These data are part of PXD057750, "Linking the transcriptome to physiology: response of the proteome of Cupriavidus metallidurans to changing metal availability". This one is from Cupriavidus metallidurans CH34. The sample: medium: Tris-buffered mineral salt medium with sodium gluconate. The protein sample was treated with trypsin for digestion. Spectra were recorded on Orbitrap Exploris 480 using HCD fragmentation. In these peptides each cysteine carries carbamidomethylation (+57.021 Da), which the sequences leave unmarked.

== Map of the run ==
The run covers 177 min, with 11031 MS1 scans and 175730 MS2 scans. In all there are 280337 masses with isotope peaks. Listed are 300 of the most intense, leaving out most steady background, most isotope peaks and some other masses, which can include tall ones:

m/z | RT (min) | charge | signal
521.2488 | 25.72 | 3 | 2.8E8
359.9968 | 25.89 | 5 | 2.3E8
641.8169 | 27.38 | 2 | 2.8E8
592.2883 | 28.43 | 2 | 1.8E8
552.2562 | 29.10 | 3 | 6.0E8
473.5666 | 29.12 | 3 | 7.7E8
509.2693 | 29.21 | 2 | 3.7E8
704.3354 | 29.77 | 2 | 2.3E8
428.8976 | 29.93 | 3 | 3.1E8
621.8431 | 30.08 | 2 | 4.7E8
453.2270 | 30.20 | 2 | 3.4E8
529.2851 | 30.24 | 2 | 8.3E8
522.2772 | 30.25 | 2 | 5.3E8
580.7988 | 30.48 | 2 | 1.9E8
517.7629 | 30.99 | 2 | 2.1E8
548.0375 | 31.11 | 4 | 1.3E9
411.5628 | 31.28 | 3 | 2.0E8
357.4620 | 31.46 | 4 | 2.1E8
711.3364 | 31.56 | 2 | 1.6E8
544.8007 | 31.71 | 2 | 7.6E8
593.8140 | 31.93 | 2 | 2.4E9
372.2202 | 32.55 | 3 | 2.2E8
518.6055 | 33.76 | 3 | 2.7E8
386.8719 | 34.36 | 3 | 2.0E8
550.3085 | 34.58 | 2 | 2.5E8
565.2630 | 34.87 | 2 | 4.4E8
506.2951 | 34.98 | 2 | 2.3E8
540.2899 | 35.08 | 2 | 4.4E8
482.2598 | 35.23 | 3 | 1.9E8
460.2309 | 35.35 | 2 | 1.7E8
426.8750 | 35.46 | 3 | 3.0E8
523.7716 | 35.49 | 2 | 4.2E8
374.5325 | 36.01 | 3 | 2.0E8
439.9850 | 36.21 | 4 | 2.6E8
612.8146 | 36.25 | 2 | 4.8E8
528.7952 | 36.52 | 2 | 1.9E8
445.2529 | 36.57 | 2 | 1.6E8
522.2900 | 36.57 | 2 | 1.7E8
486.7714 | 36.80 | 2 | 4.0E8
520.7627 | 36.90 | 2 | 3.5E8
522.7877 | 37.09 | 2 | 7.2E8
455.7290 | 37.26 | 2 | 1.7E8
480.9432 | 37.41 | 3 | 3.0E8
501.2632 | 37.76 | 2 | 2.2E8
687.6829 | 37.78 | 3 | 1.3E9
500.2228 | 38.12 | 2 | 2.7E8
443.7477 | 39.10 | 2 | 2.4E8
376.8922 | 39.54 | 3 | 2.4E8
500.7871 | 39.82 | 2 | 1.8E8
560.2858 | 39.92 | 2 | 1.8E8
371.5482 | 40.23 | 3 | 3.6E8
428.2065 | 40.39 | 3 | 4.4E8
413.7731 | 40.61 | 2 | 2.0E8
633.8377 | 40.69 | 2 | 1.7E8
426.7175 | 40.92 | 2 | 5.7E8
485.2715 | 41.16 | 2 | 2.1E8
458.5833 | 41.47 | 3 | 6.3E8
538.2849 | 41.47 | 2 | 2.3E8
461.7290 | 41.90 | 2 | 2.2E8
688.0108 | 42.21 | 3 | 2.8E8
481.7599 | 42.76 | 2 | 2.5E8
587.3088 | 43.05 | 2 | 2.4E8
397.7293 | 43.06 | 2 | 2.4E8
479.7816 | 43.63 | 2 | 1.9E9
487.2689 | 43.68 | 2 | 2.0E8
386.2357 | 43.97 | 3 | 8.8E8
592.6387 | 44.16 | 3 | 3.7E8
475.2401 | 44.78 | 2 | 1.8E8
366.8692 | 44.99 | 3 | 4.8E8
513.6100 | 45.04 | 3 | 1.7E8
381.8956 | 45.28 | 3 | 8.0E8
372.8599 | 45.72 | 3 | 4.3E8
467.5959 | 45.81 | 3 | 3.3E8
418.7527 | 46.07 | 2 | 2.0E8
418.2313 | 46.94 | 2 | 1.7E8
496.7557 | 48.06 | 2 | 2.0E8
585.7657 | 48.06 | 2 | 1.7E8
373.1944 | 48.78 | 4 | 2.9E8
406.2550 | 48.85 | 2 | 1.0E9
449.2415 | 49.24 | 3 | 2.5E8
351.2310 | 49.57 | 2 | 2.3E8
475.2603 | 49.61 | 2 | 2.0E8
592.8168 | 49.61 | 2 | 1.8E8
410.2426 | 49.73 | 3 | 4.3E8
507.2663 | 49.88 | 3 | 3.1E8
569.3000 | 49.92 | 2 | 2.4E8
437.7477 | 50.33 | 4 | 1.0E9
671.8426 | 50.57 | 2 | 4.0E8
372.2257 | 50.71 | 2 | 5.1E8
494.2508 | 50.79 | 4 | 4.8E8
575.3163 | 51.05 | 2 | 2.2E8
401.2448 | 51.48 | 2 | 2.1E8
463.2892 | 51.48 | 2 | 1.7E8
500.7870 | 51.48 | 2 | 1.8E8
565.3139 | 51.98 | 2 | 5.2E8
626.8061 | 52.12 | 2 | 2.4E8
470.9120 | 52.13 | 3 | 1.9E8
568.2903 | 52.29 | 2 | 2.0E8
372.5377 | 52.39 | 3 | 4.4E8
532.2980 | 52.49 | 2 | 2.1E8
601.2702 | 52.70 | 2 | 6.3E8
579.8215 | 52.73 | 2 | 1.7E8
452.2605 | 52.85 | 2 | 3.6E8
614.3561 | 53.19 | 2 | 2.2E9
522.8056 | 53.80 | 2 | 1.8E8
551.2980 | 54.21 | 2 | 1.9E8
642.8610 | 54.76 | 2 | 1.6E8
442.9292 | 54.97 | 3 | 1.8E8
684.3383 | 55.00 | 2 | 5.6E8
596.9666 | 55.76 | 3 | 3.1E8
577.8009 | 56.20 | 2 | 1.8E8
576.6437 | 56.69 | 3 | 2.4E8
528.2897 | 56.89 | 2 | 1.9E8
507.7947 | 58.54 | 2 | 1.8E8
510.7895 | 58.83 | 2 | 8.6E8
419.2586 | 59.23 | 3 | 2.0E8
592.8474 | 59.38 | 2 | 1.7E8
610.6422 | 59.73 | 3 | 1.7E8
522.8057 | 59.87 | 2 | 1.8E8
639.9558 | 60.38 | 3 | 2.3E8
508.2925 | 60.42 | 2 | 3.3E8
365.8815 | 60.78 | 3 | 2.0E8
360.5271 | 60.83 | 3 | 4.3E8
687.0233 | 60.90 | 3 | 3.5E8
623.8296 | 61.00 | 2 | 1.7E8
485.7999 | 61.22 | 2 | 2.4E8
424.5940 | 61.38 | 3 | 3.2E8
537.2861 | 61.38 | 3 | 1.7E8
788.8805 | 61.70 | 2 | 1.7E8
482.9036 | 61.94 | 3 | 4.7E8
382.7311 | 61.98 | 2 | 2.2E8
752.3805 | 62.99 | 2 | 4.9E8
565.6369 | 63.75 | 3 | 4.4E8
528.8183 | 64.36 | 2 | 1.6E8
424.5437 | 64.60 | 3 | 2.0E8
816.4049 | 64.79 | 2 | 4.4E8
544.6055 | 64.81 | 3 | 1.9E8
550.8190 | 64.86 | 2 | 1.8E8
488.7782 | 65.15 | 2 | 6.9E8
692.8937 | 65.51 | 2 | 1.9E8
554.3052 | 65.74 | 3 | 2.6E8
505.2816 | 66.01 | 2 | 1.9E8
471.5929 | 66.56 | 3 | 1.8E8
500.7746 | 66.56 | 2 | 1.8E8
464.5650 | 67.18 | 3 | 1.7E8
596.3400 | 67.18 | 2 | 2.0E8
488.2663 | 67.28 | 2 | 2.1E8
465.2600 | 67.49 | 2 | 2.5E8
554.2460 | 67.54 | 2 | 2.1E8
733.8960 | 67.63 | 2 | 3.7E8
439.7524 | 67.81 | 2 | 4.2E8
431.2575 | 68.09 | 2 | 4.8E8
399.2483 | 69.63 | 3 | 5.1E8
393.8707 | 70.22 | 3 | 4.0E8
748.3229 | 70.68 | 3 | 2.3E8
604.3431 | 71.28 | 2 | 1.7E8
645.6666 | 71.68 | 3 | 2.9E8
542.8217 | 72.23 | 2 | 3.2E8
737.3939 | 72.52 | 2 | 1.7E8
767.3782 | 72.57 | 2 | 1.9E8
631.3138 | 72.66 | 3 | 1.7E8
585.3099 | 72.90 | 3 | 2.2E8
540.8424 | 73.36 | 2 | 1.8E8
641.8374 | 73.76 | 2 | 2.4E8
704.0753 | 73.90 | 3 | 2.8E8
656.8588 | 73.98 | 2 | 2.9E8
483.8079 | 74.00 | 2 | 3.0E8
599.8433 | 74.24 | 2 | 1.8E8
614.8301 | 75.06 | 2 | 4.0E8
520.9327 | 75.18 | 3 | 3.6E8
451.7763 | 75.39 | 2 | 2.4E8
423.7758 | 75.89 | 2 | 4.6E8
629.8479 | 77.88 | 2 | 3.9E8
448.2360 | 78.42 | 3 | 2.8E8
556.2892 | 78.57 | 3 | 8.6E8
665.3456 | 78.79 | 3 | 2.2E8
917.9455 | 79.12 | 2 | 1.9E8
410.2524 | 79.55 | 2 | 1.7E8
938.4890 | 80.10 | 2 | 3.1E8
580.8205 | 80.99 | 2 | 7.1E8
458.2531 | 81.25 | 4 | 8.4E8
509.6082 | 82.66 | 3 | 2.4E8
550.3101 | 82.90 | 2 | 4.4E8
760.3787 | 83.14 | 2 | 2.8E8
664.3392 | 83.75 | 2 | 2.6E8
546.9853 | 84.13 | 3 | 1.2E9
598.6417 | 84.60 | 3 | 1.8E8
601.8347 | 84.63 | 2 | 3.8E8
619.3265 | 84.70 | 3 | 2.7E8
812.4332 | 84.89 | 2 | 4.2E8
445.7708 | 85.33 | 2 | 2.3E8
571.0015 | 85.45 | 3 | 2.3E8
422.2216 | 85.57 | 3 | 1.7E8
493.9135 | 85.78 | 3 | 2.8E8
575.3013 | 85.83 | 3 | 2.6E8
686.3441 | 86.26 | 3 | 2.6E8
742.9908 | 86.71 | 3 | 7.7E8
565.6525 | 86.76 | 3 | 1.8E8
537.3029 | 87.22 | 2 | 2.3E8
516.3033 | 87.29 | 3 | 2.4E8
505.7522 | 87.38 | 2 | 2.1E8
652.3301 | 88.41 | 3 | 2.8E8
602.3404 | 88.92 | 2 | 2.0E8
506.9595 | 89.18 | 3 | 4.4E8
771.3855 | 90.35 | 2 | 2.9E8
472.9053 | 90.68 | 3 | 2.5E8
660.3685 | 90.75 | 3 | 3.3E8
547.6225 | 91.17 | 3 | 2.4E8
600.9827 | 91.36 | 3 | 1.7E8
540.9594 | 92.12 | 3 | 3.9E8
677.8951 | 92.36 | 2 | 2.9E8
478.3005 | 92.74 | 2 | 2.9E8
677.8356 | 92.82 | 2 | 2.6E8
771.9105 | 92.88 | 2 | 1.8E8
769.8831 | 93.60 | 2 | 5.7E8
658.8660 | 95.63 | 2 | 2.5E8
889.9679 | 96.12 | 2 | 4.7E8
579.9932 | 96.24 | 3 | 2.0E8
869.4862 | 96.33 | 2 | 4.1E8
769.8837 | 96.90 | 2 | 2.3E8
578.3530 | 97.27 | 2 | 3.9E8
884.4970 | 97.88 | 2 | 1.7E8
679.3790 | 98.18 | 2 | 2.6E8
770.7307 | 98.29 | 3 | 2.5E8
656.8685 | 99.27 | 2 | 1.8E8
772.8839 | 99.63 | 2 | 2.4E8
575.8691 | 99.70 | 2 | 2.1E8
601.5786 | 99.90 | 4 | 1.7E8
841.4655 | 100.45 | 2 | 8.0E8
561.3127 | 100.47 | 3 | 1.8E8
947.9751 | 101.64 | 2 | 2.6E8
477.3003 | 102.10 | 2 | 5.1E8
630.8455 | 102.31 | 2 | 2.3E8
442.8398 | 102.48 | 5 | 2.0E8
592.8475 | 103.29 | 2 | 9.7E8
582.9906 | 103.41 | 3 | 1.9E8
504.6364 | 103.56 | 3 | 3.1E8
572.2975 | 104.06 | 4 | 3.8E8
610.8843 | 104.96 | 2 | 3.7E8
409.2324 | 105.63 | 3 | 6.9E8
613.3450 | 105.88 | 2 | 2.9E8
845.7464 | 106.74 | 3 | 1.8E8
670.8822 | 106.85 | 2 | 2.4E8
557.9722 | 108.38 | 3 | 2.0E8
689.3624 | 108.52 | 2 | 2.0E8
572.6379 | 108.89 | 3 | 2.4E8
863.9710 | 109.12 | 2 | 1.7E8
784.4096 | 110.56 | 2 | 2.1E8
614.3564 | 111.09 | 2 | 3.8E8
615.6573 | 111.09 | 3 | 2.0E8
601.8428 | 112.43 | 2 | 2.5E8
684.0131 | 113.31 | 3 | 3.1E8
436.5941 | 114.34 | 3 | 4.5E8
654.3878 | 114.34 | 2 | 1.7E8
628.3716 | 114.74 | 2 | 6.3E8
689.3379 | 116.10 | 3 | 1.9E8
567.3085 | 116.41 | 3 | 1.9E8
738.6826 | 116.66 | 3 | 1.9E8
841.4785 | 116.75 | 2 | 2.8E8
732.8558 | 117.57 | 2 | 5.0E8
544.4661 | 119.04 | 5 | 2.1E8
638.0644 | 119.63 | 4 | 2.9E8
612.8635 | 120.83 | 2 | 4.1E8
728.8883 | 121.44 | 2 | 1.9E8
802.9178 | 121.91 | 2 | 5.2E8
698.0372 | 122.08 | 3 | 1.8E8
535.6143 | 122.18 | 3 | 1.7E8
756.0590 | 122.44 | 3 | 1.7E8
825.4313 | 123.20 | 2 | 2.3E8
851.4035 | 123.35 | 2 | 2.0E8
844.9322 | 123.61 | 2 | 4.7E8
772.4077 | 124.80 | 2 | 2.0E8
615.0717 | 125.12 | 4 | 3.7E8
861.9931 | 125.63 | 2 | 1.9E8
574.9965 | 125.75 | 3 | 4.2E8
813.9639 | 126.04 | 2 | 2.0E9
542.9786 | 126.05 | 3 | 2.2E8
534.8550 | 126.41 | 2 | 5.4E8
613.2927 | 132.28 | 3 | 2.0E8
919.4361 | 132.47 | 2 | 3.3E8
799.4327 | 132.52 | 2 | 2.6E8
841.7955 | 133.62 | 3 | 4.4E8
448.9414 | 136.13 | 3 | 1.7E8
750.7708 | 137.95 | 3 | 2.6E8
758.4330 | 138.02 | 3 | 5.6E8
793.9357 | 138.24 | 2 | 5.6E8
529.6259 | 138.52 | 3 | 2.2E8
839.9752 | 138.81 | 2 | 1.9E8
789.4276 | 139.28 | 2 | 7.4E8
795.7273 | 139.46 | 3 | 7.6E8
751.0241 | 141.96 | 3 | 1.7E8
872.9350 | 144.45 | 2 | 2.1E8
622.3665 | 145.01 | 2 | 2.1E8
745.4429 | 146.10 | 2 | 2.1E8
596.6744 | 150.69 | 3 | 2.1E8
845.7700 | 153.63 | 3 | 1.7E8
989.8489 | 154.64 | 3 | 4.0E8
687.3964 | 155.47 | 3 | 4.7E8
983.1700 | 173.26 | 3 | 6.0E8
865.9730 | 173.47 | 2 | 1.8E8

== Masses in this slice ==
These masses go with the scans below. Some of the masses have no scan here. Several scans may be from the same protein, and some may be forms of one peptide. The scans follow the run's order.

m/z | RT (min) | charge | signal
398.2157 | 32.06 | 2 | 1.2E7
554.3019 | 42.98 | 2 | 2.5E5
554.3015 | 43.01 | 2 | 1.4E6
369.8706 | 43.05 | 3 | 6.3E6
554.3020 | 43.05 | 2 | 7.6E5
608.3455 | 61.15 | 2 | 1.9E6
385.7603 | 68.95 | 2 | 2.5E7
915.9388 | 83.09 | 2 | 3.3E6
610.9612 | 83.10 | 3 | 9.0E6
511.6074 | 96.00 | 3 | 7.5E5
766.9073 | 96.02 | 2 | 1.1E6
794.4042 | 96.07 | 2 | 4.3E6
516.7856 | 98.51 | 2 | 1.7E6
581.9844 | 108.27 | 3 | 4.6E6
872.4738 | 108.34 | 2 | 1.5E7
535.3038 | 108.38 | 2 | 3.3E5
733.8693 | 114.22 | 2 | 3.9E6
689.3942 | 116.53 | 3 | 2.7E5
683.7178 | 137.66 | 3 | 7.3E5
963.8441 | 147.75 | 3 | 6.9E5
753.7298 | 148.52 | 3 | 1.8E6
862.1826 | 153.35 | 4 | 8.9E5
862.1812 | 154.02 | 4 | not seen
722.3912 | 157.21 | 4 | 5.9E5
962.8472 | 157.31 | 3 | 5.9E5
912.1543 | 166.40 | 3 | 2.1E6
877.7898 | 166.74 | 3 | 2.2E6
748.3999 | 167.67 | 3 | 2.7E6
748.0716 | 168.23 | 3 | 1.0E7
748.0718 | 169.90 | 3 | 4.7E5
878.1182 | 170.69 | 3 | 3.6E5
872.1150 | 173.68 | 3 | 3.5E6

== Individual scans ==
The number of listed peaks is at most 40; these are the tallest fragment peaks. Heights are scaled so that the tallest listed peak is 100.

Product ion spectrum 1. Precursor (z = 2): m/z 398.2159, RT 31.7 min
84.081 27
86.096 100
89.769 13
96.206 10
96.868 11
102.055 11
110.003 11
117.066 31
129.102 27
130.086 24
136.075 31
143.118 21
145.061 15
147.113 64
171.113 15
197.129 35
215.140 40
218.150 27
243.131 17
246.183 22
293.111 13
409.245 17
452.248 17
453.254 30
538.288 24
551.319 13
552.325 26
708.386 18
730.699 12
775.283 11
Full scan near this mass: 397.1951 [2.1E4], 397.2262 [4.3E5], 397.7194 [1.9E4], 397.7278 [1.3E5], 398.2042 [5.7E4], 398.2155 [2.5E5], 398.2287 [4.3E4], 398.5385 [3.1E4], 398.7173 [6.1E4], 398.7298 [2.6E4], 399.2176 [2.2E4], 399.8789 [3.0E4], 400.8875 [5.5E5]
Proposed sequence: SGLEYVK, strong
What each peak is: 84.081 K-NH3 immonium | 86.096 L/I immonium | 102.055 E immonium | 117.066 a2 | 129.102 y1-H2O | 130.086 y1-NH3 | 136.075 Y immonium | 143.118 internal-GL-CO | 145.061 b2 | 147.113 y1 | 171.113 internal-GL | 246.183 y2 | 293.111 internal-EY | 409.245 y3 | 538.288 y4 | 708.386 y6

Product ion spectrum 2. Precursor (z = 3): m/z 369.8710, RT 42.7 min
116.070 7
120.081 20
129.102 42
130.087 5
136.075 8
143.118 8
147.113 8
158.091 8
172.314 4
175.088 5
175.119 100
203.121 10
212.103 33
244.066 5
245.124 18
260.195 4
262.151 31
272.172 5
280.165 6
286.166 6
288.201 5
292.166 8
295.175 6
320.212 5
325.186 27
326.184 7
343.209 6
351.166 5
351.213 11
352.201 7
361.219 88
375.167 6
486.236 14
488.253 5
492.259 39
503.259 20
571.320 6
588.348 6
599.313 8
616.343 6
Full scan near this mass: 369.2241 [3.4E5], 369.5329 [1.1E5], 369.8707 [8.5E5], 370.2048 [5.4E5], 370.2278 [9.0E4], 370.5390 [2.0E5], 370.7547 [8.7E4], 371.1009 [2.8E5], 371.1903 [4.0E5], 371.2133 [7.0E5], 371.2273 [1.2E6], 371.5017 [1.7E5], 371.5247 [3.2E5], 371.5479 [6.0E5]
Proposed sequence: KYPNLMVSR, very strong
What each peak is: 136.075 Y immonium | 158.091 y1-NH3 | 175.119 y1 | 212.103 internal-PN | 245.124 y2-NH3 | 262.151 y2 | 292.166 b2 | 325.186 internal-PNL | 343.209 y3-H2O | 361.219 y3 | 375.167 internal-YPN | 486.236 b4-NH3 | 488.253 internal-YPNL | 492.259 y4 | 503.259 b4 | 588.348 a5 | 599.313 b5-NH3 | 616.343 b5

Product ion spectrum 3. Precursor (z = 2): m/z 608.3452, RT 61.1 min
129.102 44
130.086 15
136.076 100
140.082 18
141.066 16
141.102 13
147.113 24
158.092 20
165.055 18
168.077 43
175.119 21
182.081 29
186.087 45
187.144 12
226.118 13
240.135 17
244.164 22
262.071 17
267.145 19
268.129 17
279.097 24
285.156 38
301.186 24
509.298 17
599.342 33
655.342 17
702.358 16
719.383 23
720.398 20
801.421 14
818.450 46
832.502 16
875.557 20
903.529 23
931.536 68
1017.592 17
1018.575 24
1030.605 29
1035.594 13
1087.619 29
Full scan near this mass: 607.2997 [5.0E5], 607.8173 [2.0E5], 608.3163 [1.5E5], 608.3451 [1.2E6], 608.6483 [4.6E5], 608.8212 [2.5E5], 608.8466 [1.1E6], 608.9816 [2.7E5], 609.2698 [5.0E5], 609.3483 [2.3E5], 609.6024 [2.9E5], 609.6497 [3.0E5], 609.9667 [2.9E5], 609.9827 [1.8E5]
Proposed sequence: QGVIVRPVANY, very strong
What each peak is: 136.076 Y immonium | 158.092 a2 | 168.077 b2-H2O | 182.081 y1 | 186.087 b2 | 267.145 b3-H2O | 268.129 b3-NH3 | 279.097 y2-NH3 | 285.156 b3 | 509.298 b10-NH3 2+ | 599.342 p-H2O 2+ | 702.358 y6-NH3 | 719.383 y6 | 801.421 y7-NH3 | 818.450 y7 | 832.502 b8-NH3 | 931.536 y8 | 1017.592 b10-NH3 | 1030.605 y9 | 1087.619 y10

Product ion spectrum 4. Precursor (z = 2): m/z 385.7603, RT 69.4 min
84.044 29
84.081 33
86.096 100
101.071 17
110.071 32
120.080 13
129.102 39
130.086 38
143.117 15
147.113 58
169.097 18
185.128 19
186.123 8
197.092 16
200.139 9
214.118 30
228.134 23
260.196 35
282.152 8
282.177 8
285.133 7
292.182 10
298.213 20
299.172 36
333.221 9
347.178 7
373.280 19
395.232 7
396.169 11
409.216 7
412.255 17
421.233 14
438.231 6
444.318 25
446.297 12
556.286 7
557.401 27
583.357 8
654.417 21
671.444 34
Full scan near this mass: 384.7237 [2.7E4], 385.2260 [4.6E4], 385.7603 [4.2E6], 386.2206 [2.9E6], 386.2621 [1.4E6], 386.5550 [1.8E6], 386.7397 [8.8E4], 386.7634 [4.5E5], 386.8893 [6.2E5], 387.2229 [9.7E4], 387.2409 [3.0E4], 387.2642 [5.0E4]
Proposed sequence: VNLALLK, very strong
What each peak is: 84.081 K-NH3 immonium | 86.096 L/I immonium | 129.102 y1-H2O | 130.086 y1-NH3 | 147.113 y1 | 185.128 internal-LA | 186.123 a2 | 197.092 b2-NH3 | 200.139 internal-NL-CO | 214.118 b2 | 228.134 internal-NL | 260.196 y2 | 298.213 internal-LAL | 299.172 internal-NLA | 373.280 y3 | 412.255 internal-NLAL | 444.318 y4 | 557.401 y5 | 654.417 y6-NH3 | 671.444 y6

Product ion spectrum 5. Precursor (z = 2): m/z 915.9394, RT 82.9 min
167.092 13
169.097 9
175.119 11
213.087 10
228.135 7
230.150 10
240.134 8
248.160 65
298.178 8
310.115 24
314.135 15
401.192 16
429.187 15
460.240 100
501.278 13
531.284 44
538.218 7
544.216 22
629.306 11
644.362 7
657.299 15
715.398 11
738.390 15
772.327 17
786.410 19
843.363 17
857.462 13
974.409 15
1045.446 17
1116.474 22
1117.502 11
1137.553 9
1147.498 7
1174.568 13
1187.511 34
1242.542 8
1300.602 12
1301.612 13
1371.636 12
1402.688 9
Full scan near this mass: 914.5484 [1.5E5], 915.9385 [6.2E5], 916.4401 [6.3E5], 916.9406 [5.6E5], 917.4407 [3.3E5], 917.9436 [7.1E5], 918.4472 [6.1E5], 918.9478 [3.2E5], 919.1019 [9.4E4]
Proposed sequence: AYGHDLDAMAAAIAPDTK, very strong
What each peak is: 169.097 internal-AP | 213.087 internal-PD | 230.150 y2-H2O | 248.160 y2 | 310.115 internal-GHD | 314.135 internal-PDT | 401.192 a4 | 429.187 b4 | 460.240 y4 | 531.284 y5 | 544.216 b5 | 629.306 a6 | 644.362 y6 | 657.299 b6 | 715.398 y7 | 772.327 b7 | 843.363 b8 | 857.462 y9 | 974.409 b9 | 1045.446 b10 | 1116.474 b11 | 1174.568 y12 | 1187.511 b12 | 1300.602 b13 | 1301.612 b13 M+1 | 1371.636 b14 | 1402.688 y14

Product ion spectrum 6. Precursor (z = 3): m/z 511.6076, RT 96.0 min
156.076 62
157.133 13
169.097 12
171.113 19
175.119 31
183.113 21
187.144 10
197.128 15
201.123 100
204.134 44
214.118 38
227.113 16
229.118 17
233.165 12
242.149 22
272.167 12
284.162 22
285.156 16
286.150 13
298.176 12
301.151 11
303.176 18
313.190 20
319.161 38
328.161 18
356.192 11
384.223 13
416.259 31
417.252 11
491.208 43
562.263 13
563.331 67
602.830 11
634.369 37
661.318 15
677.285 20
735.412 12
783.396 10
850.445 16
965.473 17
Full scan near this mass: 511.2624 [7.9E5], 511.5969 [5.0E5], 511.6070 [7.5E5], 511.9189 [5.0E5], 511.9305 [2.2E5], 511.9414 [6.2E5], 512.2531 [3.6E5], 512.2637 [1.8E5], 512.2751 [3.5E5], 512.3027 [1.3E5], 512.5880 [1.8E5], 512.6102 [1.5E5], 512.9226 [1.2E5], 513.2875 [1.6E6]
Proposed sequence: AAAVAALDDTAFLQR, very strong
What each peak is: 175.119 y1 | 214.118 b3 | 242.149 internal-AAV | 286.150 y2-NH3 | 303.176 y2 | 313.190 b4 | 384.223 b5 | 416.259 y3 | 563.331 y4 | 634.369 y5 | 735.412 y6 | 850.445 y7 | 965.473 y8

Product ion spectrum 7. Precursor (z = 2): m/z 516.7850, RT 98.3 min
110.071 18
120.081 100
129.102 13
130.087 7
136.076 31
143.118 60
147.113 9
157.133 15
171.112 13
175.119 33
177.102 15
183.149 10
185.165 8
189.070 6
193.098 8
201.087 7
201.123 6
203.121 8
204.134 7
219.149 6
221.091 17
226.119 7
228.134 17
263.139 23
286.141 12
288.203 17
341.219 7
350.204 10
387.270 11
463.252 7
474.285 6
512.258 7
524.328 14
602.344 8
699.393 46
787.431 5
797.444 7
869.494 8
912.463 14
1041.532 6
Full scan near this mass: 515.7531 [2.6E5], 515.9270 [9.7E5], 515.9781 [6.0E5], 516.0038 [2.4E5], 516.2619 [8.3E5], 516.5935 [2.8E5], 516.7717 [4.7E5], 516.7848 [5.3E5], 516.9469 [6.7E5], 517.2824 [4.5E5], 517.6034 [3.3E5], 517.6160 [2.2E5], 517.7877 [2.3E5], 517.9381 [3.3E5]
Proposed sequence: YGLPQWLR, very strong
What each peak is: 136.076 Y immonium | 175.119 y1 | 193.098 a2 | 221.091 b2 | 288.203 y2 | 350.204 y5 2+ | 474.285 y3 | 602.344 y4 | 699.393 y5 | 869.494 y7

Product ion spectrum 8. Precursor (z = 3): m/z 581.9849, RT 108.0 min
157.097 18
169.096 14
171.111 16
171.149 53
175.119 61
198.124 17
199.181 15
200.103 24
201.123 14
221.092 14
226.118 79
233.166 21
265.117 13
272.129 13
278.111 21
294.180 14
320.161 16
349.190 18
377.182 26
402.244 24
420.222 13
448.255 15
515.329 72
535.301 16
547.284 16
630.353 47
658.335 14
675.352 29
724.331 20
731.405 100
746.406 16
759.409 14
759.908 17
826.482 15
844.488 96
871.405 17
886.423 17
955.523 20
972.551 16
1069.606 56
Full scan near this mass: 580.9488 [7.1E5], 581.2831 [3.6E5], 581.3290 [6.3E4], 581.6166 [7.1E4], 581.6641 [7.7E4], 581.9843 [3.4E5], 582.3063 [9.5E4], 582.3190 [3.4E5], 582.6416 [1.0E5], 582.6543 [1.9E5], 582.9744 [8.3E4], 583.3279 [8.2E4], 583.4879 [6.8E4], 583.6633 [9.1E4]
Proposed sequence: VGYGVAQPQLTDLLNR, very strong
What each peak is: 157.097 b2 | 171.111 internal-VA | 175.119 y1 | 198.124 internal-QP-CO | 200.103 internal-AQ | 221.092 internal-GY | 226.118 internal-QP | 278.111 internal-GYG | 320.161 b3 | 349.190 a4 | 377.182 b4 | 402.244 y3 | 515.329 y4 | 535.301 y9 2+ | 547.284 b6 | 630.353 y5 | 675.352 b7 | 731.405 y6 | 826.482 y7-H2O | 844.488 y7 | 955.523 y8-NH3 | 972.551 y8 | 1069.606 y9

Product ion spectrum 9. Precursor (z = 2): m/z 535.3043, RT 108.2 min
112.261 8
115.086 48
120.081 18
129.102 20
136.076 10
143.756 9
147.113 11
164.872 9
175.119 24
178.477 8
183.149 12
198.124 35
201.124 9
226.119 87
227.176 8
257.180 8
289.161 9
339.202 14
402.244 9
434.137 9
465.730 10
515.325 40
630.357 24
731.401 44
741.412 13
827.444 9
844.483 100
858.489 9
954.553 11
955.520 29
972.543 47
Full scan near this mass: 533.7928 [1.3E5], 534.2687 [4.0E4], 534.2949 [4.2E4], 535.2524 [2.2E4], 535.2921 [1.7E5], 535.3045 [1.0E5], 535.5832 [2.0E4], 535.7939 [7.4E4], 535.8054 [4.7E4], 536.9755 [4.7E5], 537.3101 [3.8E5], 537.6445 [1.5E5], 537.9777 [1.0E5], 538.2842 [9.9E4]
Compared with scan 8, the neutral mass is about 674.34 Da lighter. Recurring here: that scan's y1, y3, y4, y5, y6, y7 and y8.
Proposed sequence: PQLTDLLNR, very strong
What each peak is: 175.119 y1 | 198.124 a2 | 226.119 b2 | 227.176 internal-LL | 289.161 y2 | 339.202 b3 | 402.244 y3 | 515.325 y4 | 630.357 y5 | 731.401 y6 | 844.483 y7 | 955.520 y8-NH3 | 972.543 y8

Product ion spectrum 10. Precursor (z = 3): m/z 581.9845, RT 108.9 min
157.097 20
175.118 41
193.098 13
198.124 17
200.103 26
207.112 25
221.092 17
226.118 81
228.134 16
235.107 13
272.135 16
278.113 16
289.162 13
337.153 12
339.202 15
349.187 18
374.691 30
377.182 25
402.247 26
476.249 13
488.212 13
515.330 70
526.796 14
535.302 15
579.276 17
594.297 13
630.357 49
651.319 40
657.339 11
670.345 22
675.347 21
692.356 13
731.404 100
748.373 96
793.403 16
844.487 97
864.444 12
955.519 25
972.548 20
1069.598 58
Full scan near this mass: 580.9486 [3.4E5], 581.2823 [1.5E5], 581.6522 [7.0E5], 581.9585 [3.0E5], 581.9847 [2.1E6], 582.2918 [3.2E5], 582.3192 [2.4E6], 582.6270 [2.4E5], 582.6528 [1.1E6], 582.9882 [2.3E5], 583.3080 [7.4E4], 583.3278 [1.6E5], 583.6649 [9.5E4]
Same precursor as scan 8. The peaks in common include scan 8's y3, y4, y5, y6, y7, y8, y9 and y9 2+.
Proposed sequence: VGYGVAQPQLTDLLNR, very strong
What each peak is: 157.097 b2 | 175.118 y1 | 193.098 internal-GY-CO | 198.124 internal-QP-CO | 200.103 internal-AQ | 221.092 internal-GY | 226.118 internal-QP | 228.134 internal-LN | 272.135 y2-NH3 | 278.113 internal-GYG | 289.162 y2 | 339.202 internal-PQL | 349.187 a4 | 377.182 b4 | 402.247 y3 | 476.249 b5 | 515.330 y4 | 526.796 y9-NH3 2+ | 535.302 y9 2+ | 630.357 y5 | 657.339 b7-H2O | 675.347 b7 | 731.404 y6 | 844.487 y7 | 955.519 y8-NH3 | 972.548 y8 | 1069.598 y9
Probable second peptide in the scan: AYAADQLFATLDTTSR, charge 3, m/z 581.96; its peaks: 235.107 b2 | 579.276 y5 | 692.356 y6 | 793.403 y7 | 864.444 y8

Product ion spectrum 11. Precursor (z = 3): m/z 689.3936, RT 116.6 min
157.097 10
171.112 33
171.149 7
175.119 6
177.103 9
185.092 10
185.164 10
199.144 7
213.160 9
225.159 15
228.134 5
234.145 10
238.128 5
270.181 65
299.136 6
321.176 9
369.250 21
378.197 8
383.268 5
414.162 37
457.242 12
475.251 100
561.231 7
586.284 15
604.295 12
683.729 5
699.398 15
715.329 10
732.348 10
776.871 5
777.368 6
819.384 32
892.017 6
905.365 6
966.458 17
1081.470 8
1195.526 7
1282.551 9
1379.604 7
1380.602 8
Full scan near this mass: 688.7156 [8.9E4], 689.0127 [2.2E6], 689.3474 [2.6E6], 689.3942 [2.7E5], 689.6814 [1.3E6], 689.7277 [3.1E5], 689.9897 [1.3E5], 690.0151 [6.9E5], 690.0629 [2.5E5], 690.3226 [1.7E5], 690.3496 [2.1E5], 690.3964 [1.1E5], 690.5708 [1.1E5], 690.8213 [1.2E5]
Proposed sequence: QGVIVRPVANYGLPQWLR, weak
What each peak is: 175.119 y1 | 683.729 p-NH3 3+ | 699.398 y5
Probable second peptide in the scan: GLVVLGFPSNDFSQEPGSSK, charge 3, m/z 689.01; its peaks: 171.112 b2 | 234.145 y2 | 270.181 b3 | 321.176 y3 | 369.250 b4 | 378.197 y4 | 475.251 y5 | 604.295 y6 | 732.348 y7 | 819.384 y8 | 966.458 y9 | 1195.526 y11 | 1282.551 y12 | 1379.604 y13

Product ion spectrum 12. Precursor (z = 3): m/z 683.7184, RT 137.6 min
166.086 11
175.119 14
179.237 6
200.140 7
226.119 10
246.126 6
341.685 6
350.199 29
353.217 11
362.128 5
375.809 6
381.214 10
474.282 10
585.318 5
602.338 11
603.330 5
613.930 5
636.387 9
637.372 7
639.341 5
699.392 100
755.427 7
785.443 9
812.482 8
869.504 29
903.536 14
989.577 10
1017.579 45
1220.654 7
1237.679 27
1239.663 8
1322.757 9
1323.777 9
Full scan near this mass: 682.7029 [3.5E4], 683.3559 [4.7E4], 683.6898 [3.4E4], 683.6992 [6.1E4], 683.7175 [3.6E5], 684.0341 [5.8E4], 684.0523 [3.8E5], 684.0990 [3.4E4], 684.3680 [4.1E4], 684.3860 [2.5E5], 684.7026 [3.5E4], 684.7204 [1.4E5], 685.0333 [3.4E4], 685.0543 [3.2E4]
Compared with scan 7, this peptide measures about 1016.58 Da heavier. Recurring here: scan 7's y1, y3, y4, y5, y5 2+ and y7. Shifted by that mass: that scan's b2 to 1237.679 (b12 here).
Proposed sequence: (pyro)-QGVIVRPVANYGLPQWLR, very strong
What each peak is: 175.119 y1 | 226.119 internal-PQ | 341.685 y5-NH3 2+ | 350.199 y5 2+ | 353.217 a4 | 381.214 b4 | 474.282 y3 | 585.318 y4-NH3 | 602.338 y4 | 636.387 b6 | 699.392 y5 | 785.443 y13 2+ | 812.482 y6 | 869.504 y7 | 903.536 b9 | 1017.579 b10 | 1220.654 b12-NH3 | 1237.679 b12

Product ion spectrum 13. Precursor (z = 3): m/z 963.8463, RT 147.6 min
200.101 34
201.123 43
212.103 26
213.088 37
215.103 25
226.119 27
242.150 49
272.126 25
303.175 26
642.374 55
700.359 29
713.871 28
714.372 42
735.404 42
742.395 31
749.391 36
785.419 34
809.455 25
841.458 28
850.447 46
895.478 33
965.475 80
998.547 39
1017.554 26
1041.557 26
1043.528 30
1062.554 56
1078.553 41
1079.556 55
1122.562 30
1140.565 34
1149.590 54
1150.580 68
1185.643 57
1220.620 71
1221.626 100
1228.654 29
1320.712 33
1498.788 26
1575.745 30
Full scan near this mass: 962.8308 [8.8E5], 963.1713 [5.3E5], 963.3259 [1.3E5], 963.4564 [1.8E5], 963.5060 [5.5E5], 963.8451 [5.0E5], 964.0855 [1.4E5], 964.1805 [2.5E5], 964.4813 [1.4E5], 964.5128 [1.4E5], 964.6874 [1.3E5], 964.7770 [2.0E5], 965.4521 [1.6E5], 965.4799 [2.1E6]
Proposed sequence: VRQPFNVN(deam)SLAQAAAVAALDDTAFLQR isolated at M+2, strong
What each peak is: 242.150 internal-AAV | 303.175 y2 | 713.871 b13 2+ | 714.372 b13 2+ M+1 | 735.404 y6 | 742.395 b6 | 749.391 b14 2+ | 841.458 b7 | 850.447 y7 | 965.475 y8 | 1043.528 b9 | 1078.553 y9 | 1079.556 y9 M+1 | 1149.590 y10 | 1220.620 y11 | 1221.626 y11 M+1

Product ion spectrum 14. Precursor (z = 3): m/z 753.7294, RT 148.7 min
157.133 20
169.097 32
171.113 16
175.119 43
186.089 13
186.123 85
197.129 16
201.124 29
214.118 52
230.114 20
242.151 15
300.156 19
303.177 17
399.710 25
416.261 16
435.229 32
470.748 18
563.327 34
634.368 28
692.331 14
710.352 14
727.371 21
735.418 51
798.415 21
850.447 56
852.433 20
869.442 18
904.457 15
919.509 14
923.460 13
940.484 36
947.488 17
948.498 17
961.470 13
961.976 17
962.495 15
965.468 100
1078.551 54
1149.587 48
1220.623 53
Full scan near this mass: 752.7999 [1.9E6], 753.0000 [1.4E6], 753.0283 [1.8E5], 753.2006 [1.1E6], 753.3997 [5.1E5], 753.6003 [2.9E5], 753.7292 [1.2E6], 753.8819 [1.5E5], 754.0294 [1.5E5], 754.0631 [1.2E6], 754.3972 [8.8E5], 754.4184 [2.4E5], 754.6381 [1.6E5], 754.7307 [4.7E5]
Compared with scan 6, this peptide measures about 726.37 Da heavier. Shared peaks include that scan's y1, y2, y3, y4, y5, y6, y7 and y8. Shifted by that mass: scan 6's b3 to 940.484 (b10 here).
Proposed sequence: NVNSLAQAAAVAALDDTAFLQR, very strong
What each peak is: 171.113 internal-AV | 175.119 y1 | 186.123 a2 | 201.124 internal-SL | 214.118 b2 | 242.151 internal-LQ | 300.156 internal-ALD | 303.177 y2 | 416.261 y3 | 563.327 y4 | 634.368 y5 | 710.352 b7-NH3 | 727.371 b7 | 735.418 y6 | 798.415 b8 | 850.447 y7 | 869.442 b9 | 923.460 b10-NH3 | 940.484 b10 | 965.468 y8 | 1078.551 y9 | 1149.587 y10 | 1220.623 y11

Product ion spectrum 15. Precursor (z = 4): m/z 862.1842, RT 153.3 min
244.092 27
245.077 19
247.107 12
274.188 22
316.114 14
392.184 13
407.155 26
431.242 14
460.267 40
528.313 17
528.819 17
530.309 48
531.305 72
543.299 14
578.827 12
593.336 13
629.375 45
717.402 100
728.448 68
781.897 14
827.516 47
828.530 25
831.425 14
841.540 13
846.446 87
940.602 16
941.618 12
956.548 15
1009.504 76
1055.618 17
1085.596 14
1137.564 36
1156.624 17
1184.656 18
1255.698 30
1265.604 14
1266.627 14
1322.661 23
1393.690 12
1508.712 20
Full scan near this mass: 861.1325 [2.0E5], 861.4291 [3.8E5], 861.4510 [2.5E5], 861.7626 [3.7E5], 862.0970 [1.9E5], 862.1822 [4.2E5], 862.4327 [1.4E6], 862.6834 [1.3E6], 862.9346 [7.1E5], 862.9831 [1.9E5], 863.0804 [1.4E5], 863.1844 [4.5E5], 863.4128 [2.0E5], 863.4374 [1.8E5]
Proposed sequence: VPPHVVVVLDEAYNEYLDAGQQYESVAWVR, very strong
What each peak is: 244.092 internal-NE | 245.077 internal-DE | 274.188 y2 | 316.114 internal-DEA | 392.184 internal-YLD | 407.155 internal-YNE | 431.242 b4 | 460.267 y3 | 528.313 b10 2+ | 528.819 b10 2+ M+1 | 530.309 b5 | 531.305 y4 | 629.375 b6 | 717.402 y6 | 728.448 b7 | 827.516 b8 | 831.425 b15 2+ | 846.446 y7 | 940.602 b9 | 1009.504 y8 | 1055.618 b10 | 1137.564 y9 | 1184.656 b11 | 1255.698 b12 | 1265.604 y10 | 1322.661 y11 | 1393.690 y12 | 1508.712 y13

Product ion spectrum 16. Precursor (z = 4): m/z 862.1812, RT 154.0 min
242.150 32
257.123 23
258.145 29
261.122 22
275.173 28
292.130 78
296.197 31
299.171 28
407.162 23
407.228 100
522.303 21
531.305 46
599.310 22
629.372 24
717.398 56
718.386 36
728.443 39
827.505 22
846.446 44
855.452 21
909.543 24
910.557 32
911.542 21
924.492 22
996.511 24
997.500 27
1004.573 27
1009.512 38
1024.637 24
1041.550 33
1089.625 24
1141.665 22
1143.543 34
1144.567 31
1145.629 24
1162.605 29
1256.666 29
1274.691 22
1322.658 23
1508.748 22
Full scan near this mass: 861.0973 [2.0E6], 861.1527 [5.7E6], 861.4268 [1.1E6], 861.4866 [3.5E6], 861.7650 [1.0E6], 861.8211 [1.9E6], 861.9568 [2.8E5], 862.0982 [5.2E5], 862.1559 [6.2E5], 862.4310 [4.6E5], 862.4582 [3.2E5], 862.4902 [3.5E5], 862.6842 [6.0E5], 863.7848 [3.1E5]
Same precursor as scan 15. Shared peaks include that scan's b6, b7, b8, y4, y6, y7, y8 and y11.
Proposed sequence: VPPHVVVVLDEAYNEYLDAGQQYESVAWVR, strong
What each peak is: 257.123 internal-AGQ | 258.145 internal-SVA | 531.305 y4 | 629.372 b6 | 717.398 y6 | 728.443 b7 | 827.505 b8 | 846.446 y7 | 1009.512 y8 | 1322.658 y11

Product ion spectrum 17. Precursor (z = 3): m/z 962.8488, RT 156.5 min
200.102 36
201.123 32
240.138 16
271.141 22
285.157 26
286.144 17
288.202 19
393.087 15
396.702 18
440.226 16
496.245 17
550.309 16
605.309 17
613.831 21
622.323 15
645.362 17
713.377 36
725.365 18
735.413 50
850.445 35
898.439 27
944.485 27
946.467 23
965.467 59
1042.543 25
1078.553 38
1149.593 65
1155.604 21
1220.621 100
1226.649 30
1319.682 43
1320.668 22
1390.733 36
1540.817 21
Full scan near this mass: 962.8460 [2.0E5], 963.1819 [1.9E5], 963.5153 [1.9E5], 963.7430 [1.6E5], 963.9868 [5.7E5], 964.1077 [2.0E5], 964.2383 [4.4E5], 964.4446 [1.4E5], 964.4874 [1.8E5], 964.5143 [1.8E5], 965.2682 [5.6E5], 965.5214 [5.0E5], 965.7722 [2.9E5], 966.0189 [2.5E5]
Relative to scan 14, this peptide measures about 627.36 Da heavier. Recurring here: scan 14's y6, y7, y8, y9, y10 and y11.
Proposed sequence: VRQPFNVNSLAQAAAVAALDDTAFLQR, strong
What each peak is: 200.102 internal-AQ | 201.123 internal-SL | 271.141 internal-AQA | 613.831 b11 2+ | 713.377 b13 2+ | 725.365 b6-NH3 | 735.413 y6 | 850.445 y7 | 965.467 y8 | 1042.543 b9 | 1078.553 y9 | 1149.593 y10 | 1155.604 b10 | 1220.621 y11 | 1226.649 b11 | 1319.682 y12 | 1390.733 y13

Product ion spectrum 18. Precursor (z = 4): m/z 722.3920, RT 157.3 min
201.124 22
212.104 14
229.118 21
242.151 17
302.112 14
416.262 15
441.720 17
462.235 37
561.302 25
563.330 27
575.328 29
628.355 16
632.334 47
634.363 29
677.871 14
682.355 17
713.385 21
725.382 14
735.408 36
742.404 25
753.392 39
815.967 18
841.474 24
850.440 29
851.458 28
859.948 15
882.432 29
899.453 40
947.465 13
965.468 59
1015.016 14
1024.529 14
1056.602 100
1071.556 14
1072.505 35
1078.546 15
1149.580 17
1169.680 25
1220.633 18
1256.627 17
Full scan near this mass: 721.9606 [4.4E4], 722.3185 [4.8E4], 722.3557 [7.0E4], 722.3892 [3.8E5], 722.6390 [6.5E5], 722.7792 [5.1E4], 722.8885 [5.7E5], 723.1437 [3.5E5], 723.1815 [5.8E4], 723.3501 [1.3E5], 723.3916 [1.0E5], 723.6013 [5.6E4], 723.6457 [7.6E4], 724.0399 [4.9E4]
Same neutral mass as scan 17, at another charge. The peaks in common include that scan's b13 2+, y6, y7, y8, y9, y10 and y11.
Proposed sequence: VRQPFNVNSLAQAAAVAALDDTAFLQR, strong
What each peak is: 242.151 internal-AAV | 416.262 y3 | 563.330 y4 | 628.355 b5 | 634.363 y5 | 677.871 b12 2+ | 713.385 b13 2+ | 725.382 b6-NH3 | 735.408 y6 | 742.404 b6 | 841.474 b7 | 850.440 y7 | 947.465 y8-H2O | 965.468 y8 | 1015.016 y20-NH3 2+ | 1024.529 b9-H2O | 1078.546 y9 | 1149.580 y10 | 1220.633 y11

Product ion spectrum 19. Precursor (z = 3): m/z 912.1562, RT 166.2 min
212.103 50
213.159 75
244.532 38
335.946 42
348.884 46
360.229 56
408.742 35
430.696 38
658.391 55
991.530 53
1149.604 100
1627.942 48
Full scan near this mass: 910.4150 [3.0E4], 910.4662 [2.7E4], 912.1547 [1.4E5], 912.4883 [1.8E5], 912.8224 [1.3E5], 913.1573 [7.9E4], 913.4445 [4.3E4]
Proposed sequence: LVFIANPNNPTGTFVSAAEIEAFLAK, weak
What each peak is: 212.103 internal-NP | 213.159 b2 | 360.229 b3 | 658.391 b6 | 991.530 y9 | 1149.604 y11

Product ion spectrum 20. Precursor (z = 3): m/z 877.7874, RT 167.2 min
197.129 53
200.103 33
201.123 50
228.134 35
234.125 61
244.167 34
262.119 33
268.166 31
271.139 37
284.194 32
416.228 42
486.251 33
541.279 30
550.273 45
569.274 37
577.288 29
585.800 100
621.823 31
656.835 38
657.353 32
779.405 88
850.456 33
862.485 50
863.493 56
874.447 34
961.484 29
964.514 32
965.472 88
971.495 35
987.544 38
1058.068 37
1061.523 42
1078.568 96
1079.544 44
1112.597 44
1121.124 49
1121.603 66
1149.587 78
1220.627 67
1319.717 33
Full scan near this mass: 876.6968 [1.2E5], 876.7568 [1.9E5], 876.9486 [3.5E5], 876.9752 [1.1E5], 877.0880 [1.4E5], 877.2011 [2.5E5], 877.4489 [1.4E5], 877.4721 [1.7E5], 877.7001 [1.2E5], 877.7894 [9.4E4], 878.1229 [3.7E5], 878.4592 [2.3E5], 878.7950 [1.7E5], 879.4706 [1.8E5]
Relative to scan 17, the neutral mass is about 255.18 Da lighter. Shared peaks include that scan's y7, y8, y9, y10 and y11.
Proposed sequence: QPFNVNSLAQAAAVAALDDTAFLQR, strong
What each peak is: 271.139 internal-AQA | 569.274 b5-NH3 | 850.456 y7 | 965.472 y8 | 971.495 b9 | 1061.523 y9-NH3 | 1078.568 y9 | 1149.587 y10 | 1220.627 y11 | 1319.717 y12

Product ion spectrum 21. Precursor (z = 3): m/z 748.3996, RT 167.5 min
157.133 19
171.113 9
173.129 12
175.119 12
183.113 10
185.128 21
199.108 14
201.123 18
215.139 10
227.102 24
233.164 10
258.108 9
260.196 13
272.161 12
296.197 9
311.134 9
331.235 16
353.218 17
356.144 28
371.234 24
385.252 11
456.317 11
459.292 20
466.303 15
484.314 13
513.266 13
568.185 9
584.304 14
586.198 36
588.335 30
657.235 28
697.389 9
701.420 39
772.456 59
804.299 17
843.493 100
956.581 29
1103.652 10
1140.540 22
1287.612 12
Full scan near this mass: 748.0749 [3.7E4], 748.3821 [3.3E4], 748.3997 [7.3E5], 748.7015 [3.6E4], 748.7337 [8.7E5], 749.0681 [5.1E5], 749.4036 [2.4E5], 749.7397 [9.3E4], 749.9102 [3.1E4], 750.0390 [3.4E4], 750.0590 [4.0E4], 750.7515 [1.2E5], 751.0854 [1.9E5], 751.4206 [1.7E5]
Proposed sequence: VTIGLPEEN(deam)DAFIAALEQALK, strong
What each peak is: 157.133 internal-IA-CO | 171.113 internal-IG | 173.129 a2 | 183.113 b2-H2O | 185.128 internal-IA | 199.108 internal-PE-CO | 201.123 b2 | 215.139 internal-TI | 227.102 internal-PE | 258.108 internal-EQ | 260.196 y2 | 272.161 internal-TIG | 296.197 b3-H2O | 331.235 y3 | 353.218 b4-H2O | 356.144 internal-PEE | 371.234 b4 | 456.317 a5 | 459.292 y4 | 466.303 b5-H2O | 484.314 b5 | 586.198 internal-PEEN(deam)D | 588.335 y5 | 657.235 internal-PEEN(deam)DA | 701.420 y6 | 772.456 y7 | 843.493 y8 | 956.581 y9 | 1103.652 y10 | 1140.540 b11 | 1287.612 b12

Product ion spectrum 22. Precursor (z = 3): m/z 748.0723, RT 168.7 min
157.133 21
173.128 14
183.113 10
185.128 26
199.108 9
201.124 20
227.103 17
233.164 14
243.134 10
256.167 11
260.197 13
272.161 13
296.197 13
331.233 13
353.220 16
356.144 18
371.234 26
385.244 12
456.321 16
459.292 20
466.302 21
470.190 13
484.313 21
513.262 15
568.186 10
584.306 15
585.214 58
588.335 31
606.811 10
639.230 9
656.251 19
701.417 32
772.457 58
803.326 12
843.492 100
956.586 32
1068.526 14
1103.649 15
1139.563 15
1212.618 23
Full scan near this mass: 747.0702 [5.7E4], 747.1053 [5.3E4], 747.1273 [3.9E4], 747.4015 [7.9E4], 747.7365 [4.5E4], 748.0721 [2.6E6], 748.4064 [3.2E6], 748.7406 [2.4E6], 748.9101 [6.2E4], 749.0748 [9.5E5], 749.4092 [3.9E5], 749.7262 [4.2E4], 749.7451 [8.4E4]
Relative to scan 21, the neutral mass is about 0.98 Da lighter. Recurring here: scan 21's y3, y4, y5, y6, y7, y8, y9 and y10. Shifted by that mass: scan 21's b11 to 1139.563.
Proposed sequence: VTIGLPEENDAFIAALEQALK, very strong
What each peak is: 157.133 internal-IA-CO | 173.128 a2 | 183.113 b2-H2O | 185.128 internal-IA | 199.108 internal-PE-CO | 201.124 b2 | 227.103 internal-PE | 243.134 internal-LE | 256.167 internal-IAA | 260.197 y2 | 272.161 internal-TIG | 296.197 b3-H2O | 331.233 y3 | 353.220 b4-H2O | 356.144 internal-PEE | 371.234 b4 | 385.244 internal-TIGL | 456.321 a5 | 459.292 y4 | 466.302 b5-H2O | 470.190 internal-PEEN | 484.313 b5 | 585.214 internal-PEEND | 588.335 y5 | 656.251 internal-PEENDA | 701.417 y6 | 772.457 y7 | 843.492 y8 | 956.586 y9 | 1068.526 b10 | 1103.649 y10 | 1139.563 b11

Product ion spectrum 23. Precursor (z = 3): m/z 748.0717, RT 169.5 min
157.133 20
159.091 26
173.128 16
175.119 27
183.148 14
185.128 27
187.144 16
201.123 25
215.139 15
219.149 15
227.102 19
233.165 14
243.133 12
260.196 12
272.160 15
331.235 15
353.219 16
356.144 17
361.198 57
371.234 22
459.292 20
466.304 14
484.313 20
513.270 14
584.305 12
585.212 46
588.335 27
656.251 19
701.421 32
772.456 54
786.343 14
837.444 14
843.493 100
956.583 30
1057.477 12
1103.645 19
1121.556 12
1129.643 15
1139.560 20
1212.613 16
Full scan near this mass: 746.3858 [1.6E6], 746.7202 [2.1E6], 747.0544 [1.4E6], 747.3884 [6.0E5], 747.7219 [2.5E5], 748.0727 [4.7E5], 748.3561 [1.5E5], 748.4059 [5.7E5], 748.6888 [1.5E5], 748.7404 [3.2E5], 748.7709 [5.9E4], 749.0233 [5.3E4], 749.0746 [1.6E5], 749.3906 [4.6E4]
Same precursor as scan 22. Recurring here: scan 22's y3, y4, y5, y6, y7, y8, y9 and y10.
Proposed sequence: VTIGLPEENDAFIAALEQALK, very strong
What each peak is: 157.133 internal-IA-CO | 173.128 a2 | 185.128 internal-IA | 187.144 internal-TI-CO | 201.123 b2 | 215.139 internal-TI | 227.102 internal-PE | 243.133 internal-LE | 260.196 y2 | 272.160 internal-TIG | 331.235 y3 | 353.219 b4-H2O | 356.144 internal-PEE | 459.292 y4 | 466.304 b5-H2O | 484.313 b5 | 585.212 internal-PEEND | 588.335 y5 | 656.251 internal-PEENDA | 701.421 y6 | 772.456 y7 | 843.493 y8 | 956.583 y9 | 1103.645 y10 | 1121.556 b11-H2O | 1139.560 b11

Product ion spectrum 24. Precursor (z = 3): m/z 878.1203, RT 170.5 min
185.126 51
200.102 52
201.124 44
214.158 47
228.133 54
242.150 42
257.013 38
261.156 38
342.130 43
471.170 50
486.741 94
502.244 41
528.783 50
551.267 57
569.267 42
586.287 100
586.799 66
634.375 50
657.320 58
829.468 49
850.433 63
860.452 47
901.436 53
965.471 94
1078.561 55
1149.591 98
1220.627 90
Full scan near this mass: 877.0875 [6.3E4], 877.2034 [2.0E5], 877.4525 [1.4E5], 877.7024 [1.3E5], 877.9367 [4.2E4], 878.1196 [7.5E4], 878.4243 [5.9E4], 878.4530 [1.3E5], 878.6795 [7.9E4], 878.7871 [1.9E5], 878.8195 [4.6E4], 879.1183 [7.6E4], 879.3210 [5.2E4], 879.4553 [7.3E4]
Proposed sequence: QPFNVN(deam)SLAQAAAVAALDDTAFLQR, very weak; alternatively QPFN(deam)VNSLAQAAAVAALDDTAFLQR, very weak; alternatively QPFNVNSLAQAAAVAALDDTAFLQR isolated at M+1, very weak; alternatively Q(deam)PFNVNSLAQAAAVAALDDTAFLQR, very weak
A deamidated peptide is hard to tell from a heavier isotope of the unmodified one.
What each peak is (first sequence): 200.102 internal-AQ | 201.124 internal-SL | 242.150 internal-LQ | 569.267 b5-NH3 | 586.287 b5 | 634.375 y5 | 850.433 y7 | 901.436 b8 | 965.471 y8 | 1078.561 y9 | 1149.591 y10 | 1220.627 y11

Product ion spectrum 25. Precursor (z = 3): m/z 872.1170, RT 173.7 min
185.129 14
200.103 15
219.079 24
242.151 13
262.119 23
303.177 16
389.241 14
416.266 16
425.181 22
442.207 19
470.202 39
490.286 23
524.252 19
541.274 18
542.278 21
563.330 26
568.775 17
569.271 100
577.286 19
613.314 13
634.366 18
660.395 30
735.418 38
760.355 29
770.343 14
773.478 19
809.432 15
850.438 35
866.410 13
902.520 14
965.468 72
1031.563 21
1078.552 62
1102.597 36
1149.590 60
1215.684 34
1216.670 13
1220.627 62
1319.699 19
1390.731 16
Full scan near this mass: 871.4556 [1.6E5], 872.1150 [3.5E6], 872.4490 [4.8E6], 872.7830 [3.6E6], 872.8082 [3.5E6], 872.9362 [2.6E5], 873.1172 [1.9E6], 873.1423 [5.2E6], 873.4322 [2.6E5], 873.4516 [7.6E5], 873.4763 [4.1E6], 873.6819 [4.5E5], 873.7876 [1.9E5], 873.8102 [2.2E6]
Against scan 20, this peptide measures about 17.01 Da lighter. Shared peaks include that scan's y7, y8, y9, y10, y11 and y12.
Proposed sequence: (pyro)-QPFNVNSLAQAAAVAALDDTAFLQR, very strong
What each peak is: 185.129 internal-LA | 200.103 internal-AQ | 242.151 internal-LQ | 262.119 internal-FN | 303.177 y2 | 442.207 a4 | 470.202 b4 | 541.274 a5 | 563.330 y4 | 569.271 b5 | 634.366 y5 | 735.418 y6 | 770.343 b7 | 850.438 y7 | 866.410 b8-NH3 | 965.468 y8 | 1078.552 y9 | 1149.590 y10 | 1220.627 y11 | 1319.699 y12 | 1390.731 y13

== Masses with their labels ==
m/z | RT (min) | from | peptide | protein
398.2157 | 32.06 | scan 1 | SGLEYVK | hisC
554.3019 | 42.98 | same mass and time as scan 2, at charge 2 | KYPNLMVSR | hisC
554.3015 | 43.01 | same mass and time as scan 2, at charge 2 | KYPNLMVSR | hisC
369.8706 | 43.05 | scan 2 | KYPNLMVSR | hisC
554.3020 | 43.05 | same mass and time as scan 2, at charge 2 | KYPNLMVSR | hisC
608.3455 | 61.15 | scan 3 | QGVIVRPVANY | hisC
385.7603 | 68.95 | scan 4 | VNLALLK | hisC
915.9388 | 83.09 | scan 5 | AYGHDLDAMAAAIAPDTK | hisC
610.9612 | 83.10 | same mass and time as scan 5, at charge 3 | AYGHDLDAMAAAIAPDTK | hisC
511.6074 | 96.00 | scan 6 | AAAVAALDDTAFLQR | hisC
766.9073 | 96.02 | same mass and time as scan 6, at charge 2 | AAAVAALDDTAFLQR | hisC
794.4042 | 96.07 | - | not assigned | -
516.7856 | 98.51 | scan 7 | YGLPQWLR | hisC
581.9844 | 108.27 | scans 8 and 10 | VGYGVAQPQLTDLLNR | hisC
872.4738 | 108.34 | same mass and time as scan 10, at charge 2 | VGYGVAQPQLTDLLNR | hisC
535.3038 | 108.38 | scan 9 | PQLTDLLNR | hisC
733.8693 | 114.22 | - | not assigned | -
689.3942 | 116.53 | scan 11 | QGVIVRPVANYGLPQWLR (uncertain) | hisC, if the peptide is right
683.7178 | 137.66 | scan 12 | (pyro)-QGVIVRPVANYGLPQWLR | hisC
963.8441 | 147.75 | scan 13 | VRQPFNVN(deam)SLAQAAAVAALDDTAFLQR isolated at M+2 | hisC
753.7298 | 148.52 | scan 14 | NVNSLAQAAAVAALDDTAFLQR | hisC
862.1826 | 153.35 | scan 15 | VPPHVVVVLDEAYNEYLDAGQQYESVAWVR | hisC
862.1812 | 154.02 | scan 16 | VPPHVVVVLDEAYNEYLDAGQQYESVAWVR | hisC
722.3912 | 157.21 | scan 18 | VRQPFNVNSLAQAAAVAALDDTAFLQR | hisC
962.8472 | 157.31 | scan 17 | VRQPFNVNSLAQAAAVAALDDTAFLQR | hisC
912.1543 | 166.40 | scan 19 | LVFIANPNNPTGTFVSAAEIEAFLAK (uncertain) | hisC, if the peptide is right
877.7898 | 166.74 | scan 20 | QPFNVNSLAQAAAVAALDDTAFLQR | hisC
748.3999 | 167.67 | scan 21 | VTIGLPEEN(deam)DAFIAALEQALK | hisC
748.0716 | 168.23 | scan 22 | VTIGLPEENDAFIAALEQALK | hisC
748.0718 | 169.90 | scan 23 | VTIGLPEENDAFIAALEQALK | hisC
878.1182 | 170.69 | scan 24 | QPFNVN(deam)SLAQAAAVAALDDTAFLQR (uncertain) | hisC
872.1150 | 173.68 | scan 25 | (pyro)-QPFNVNSLAQAAAVAALDDTAFLQR | hisC

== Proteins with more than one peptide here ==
- Scans 1, 2, 3, 4, 5, 6, 7, 8, 9, 10, 12, 13, 14, 15, 16, 17, 18, 20, 21, 22, 23, 24 and 25: 15 peptides of Histidinol-phosphate aminotransferase (hisC, Q1LQH3). These scans cover residues 147-164, 191-229, 242-284, 303-309 and 329-374 of its 374 residues. Scans 11 and 19 may belong here too.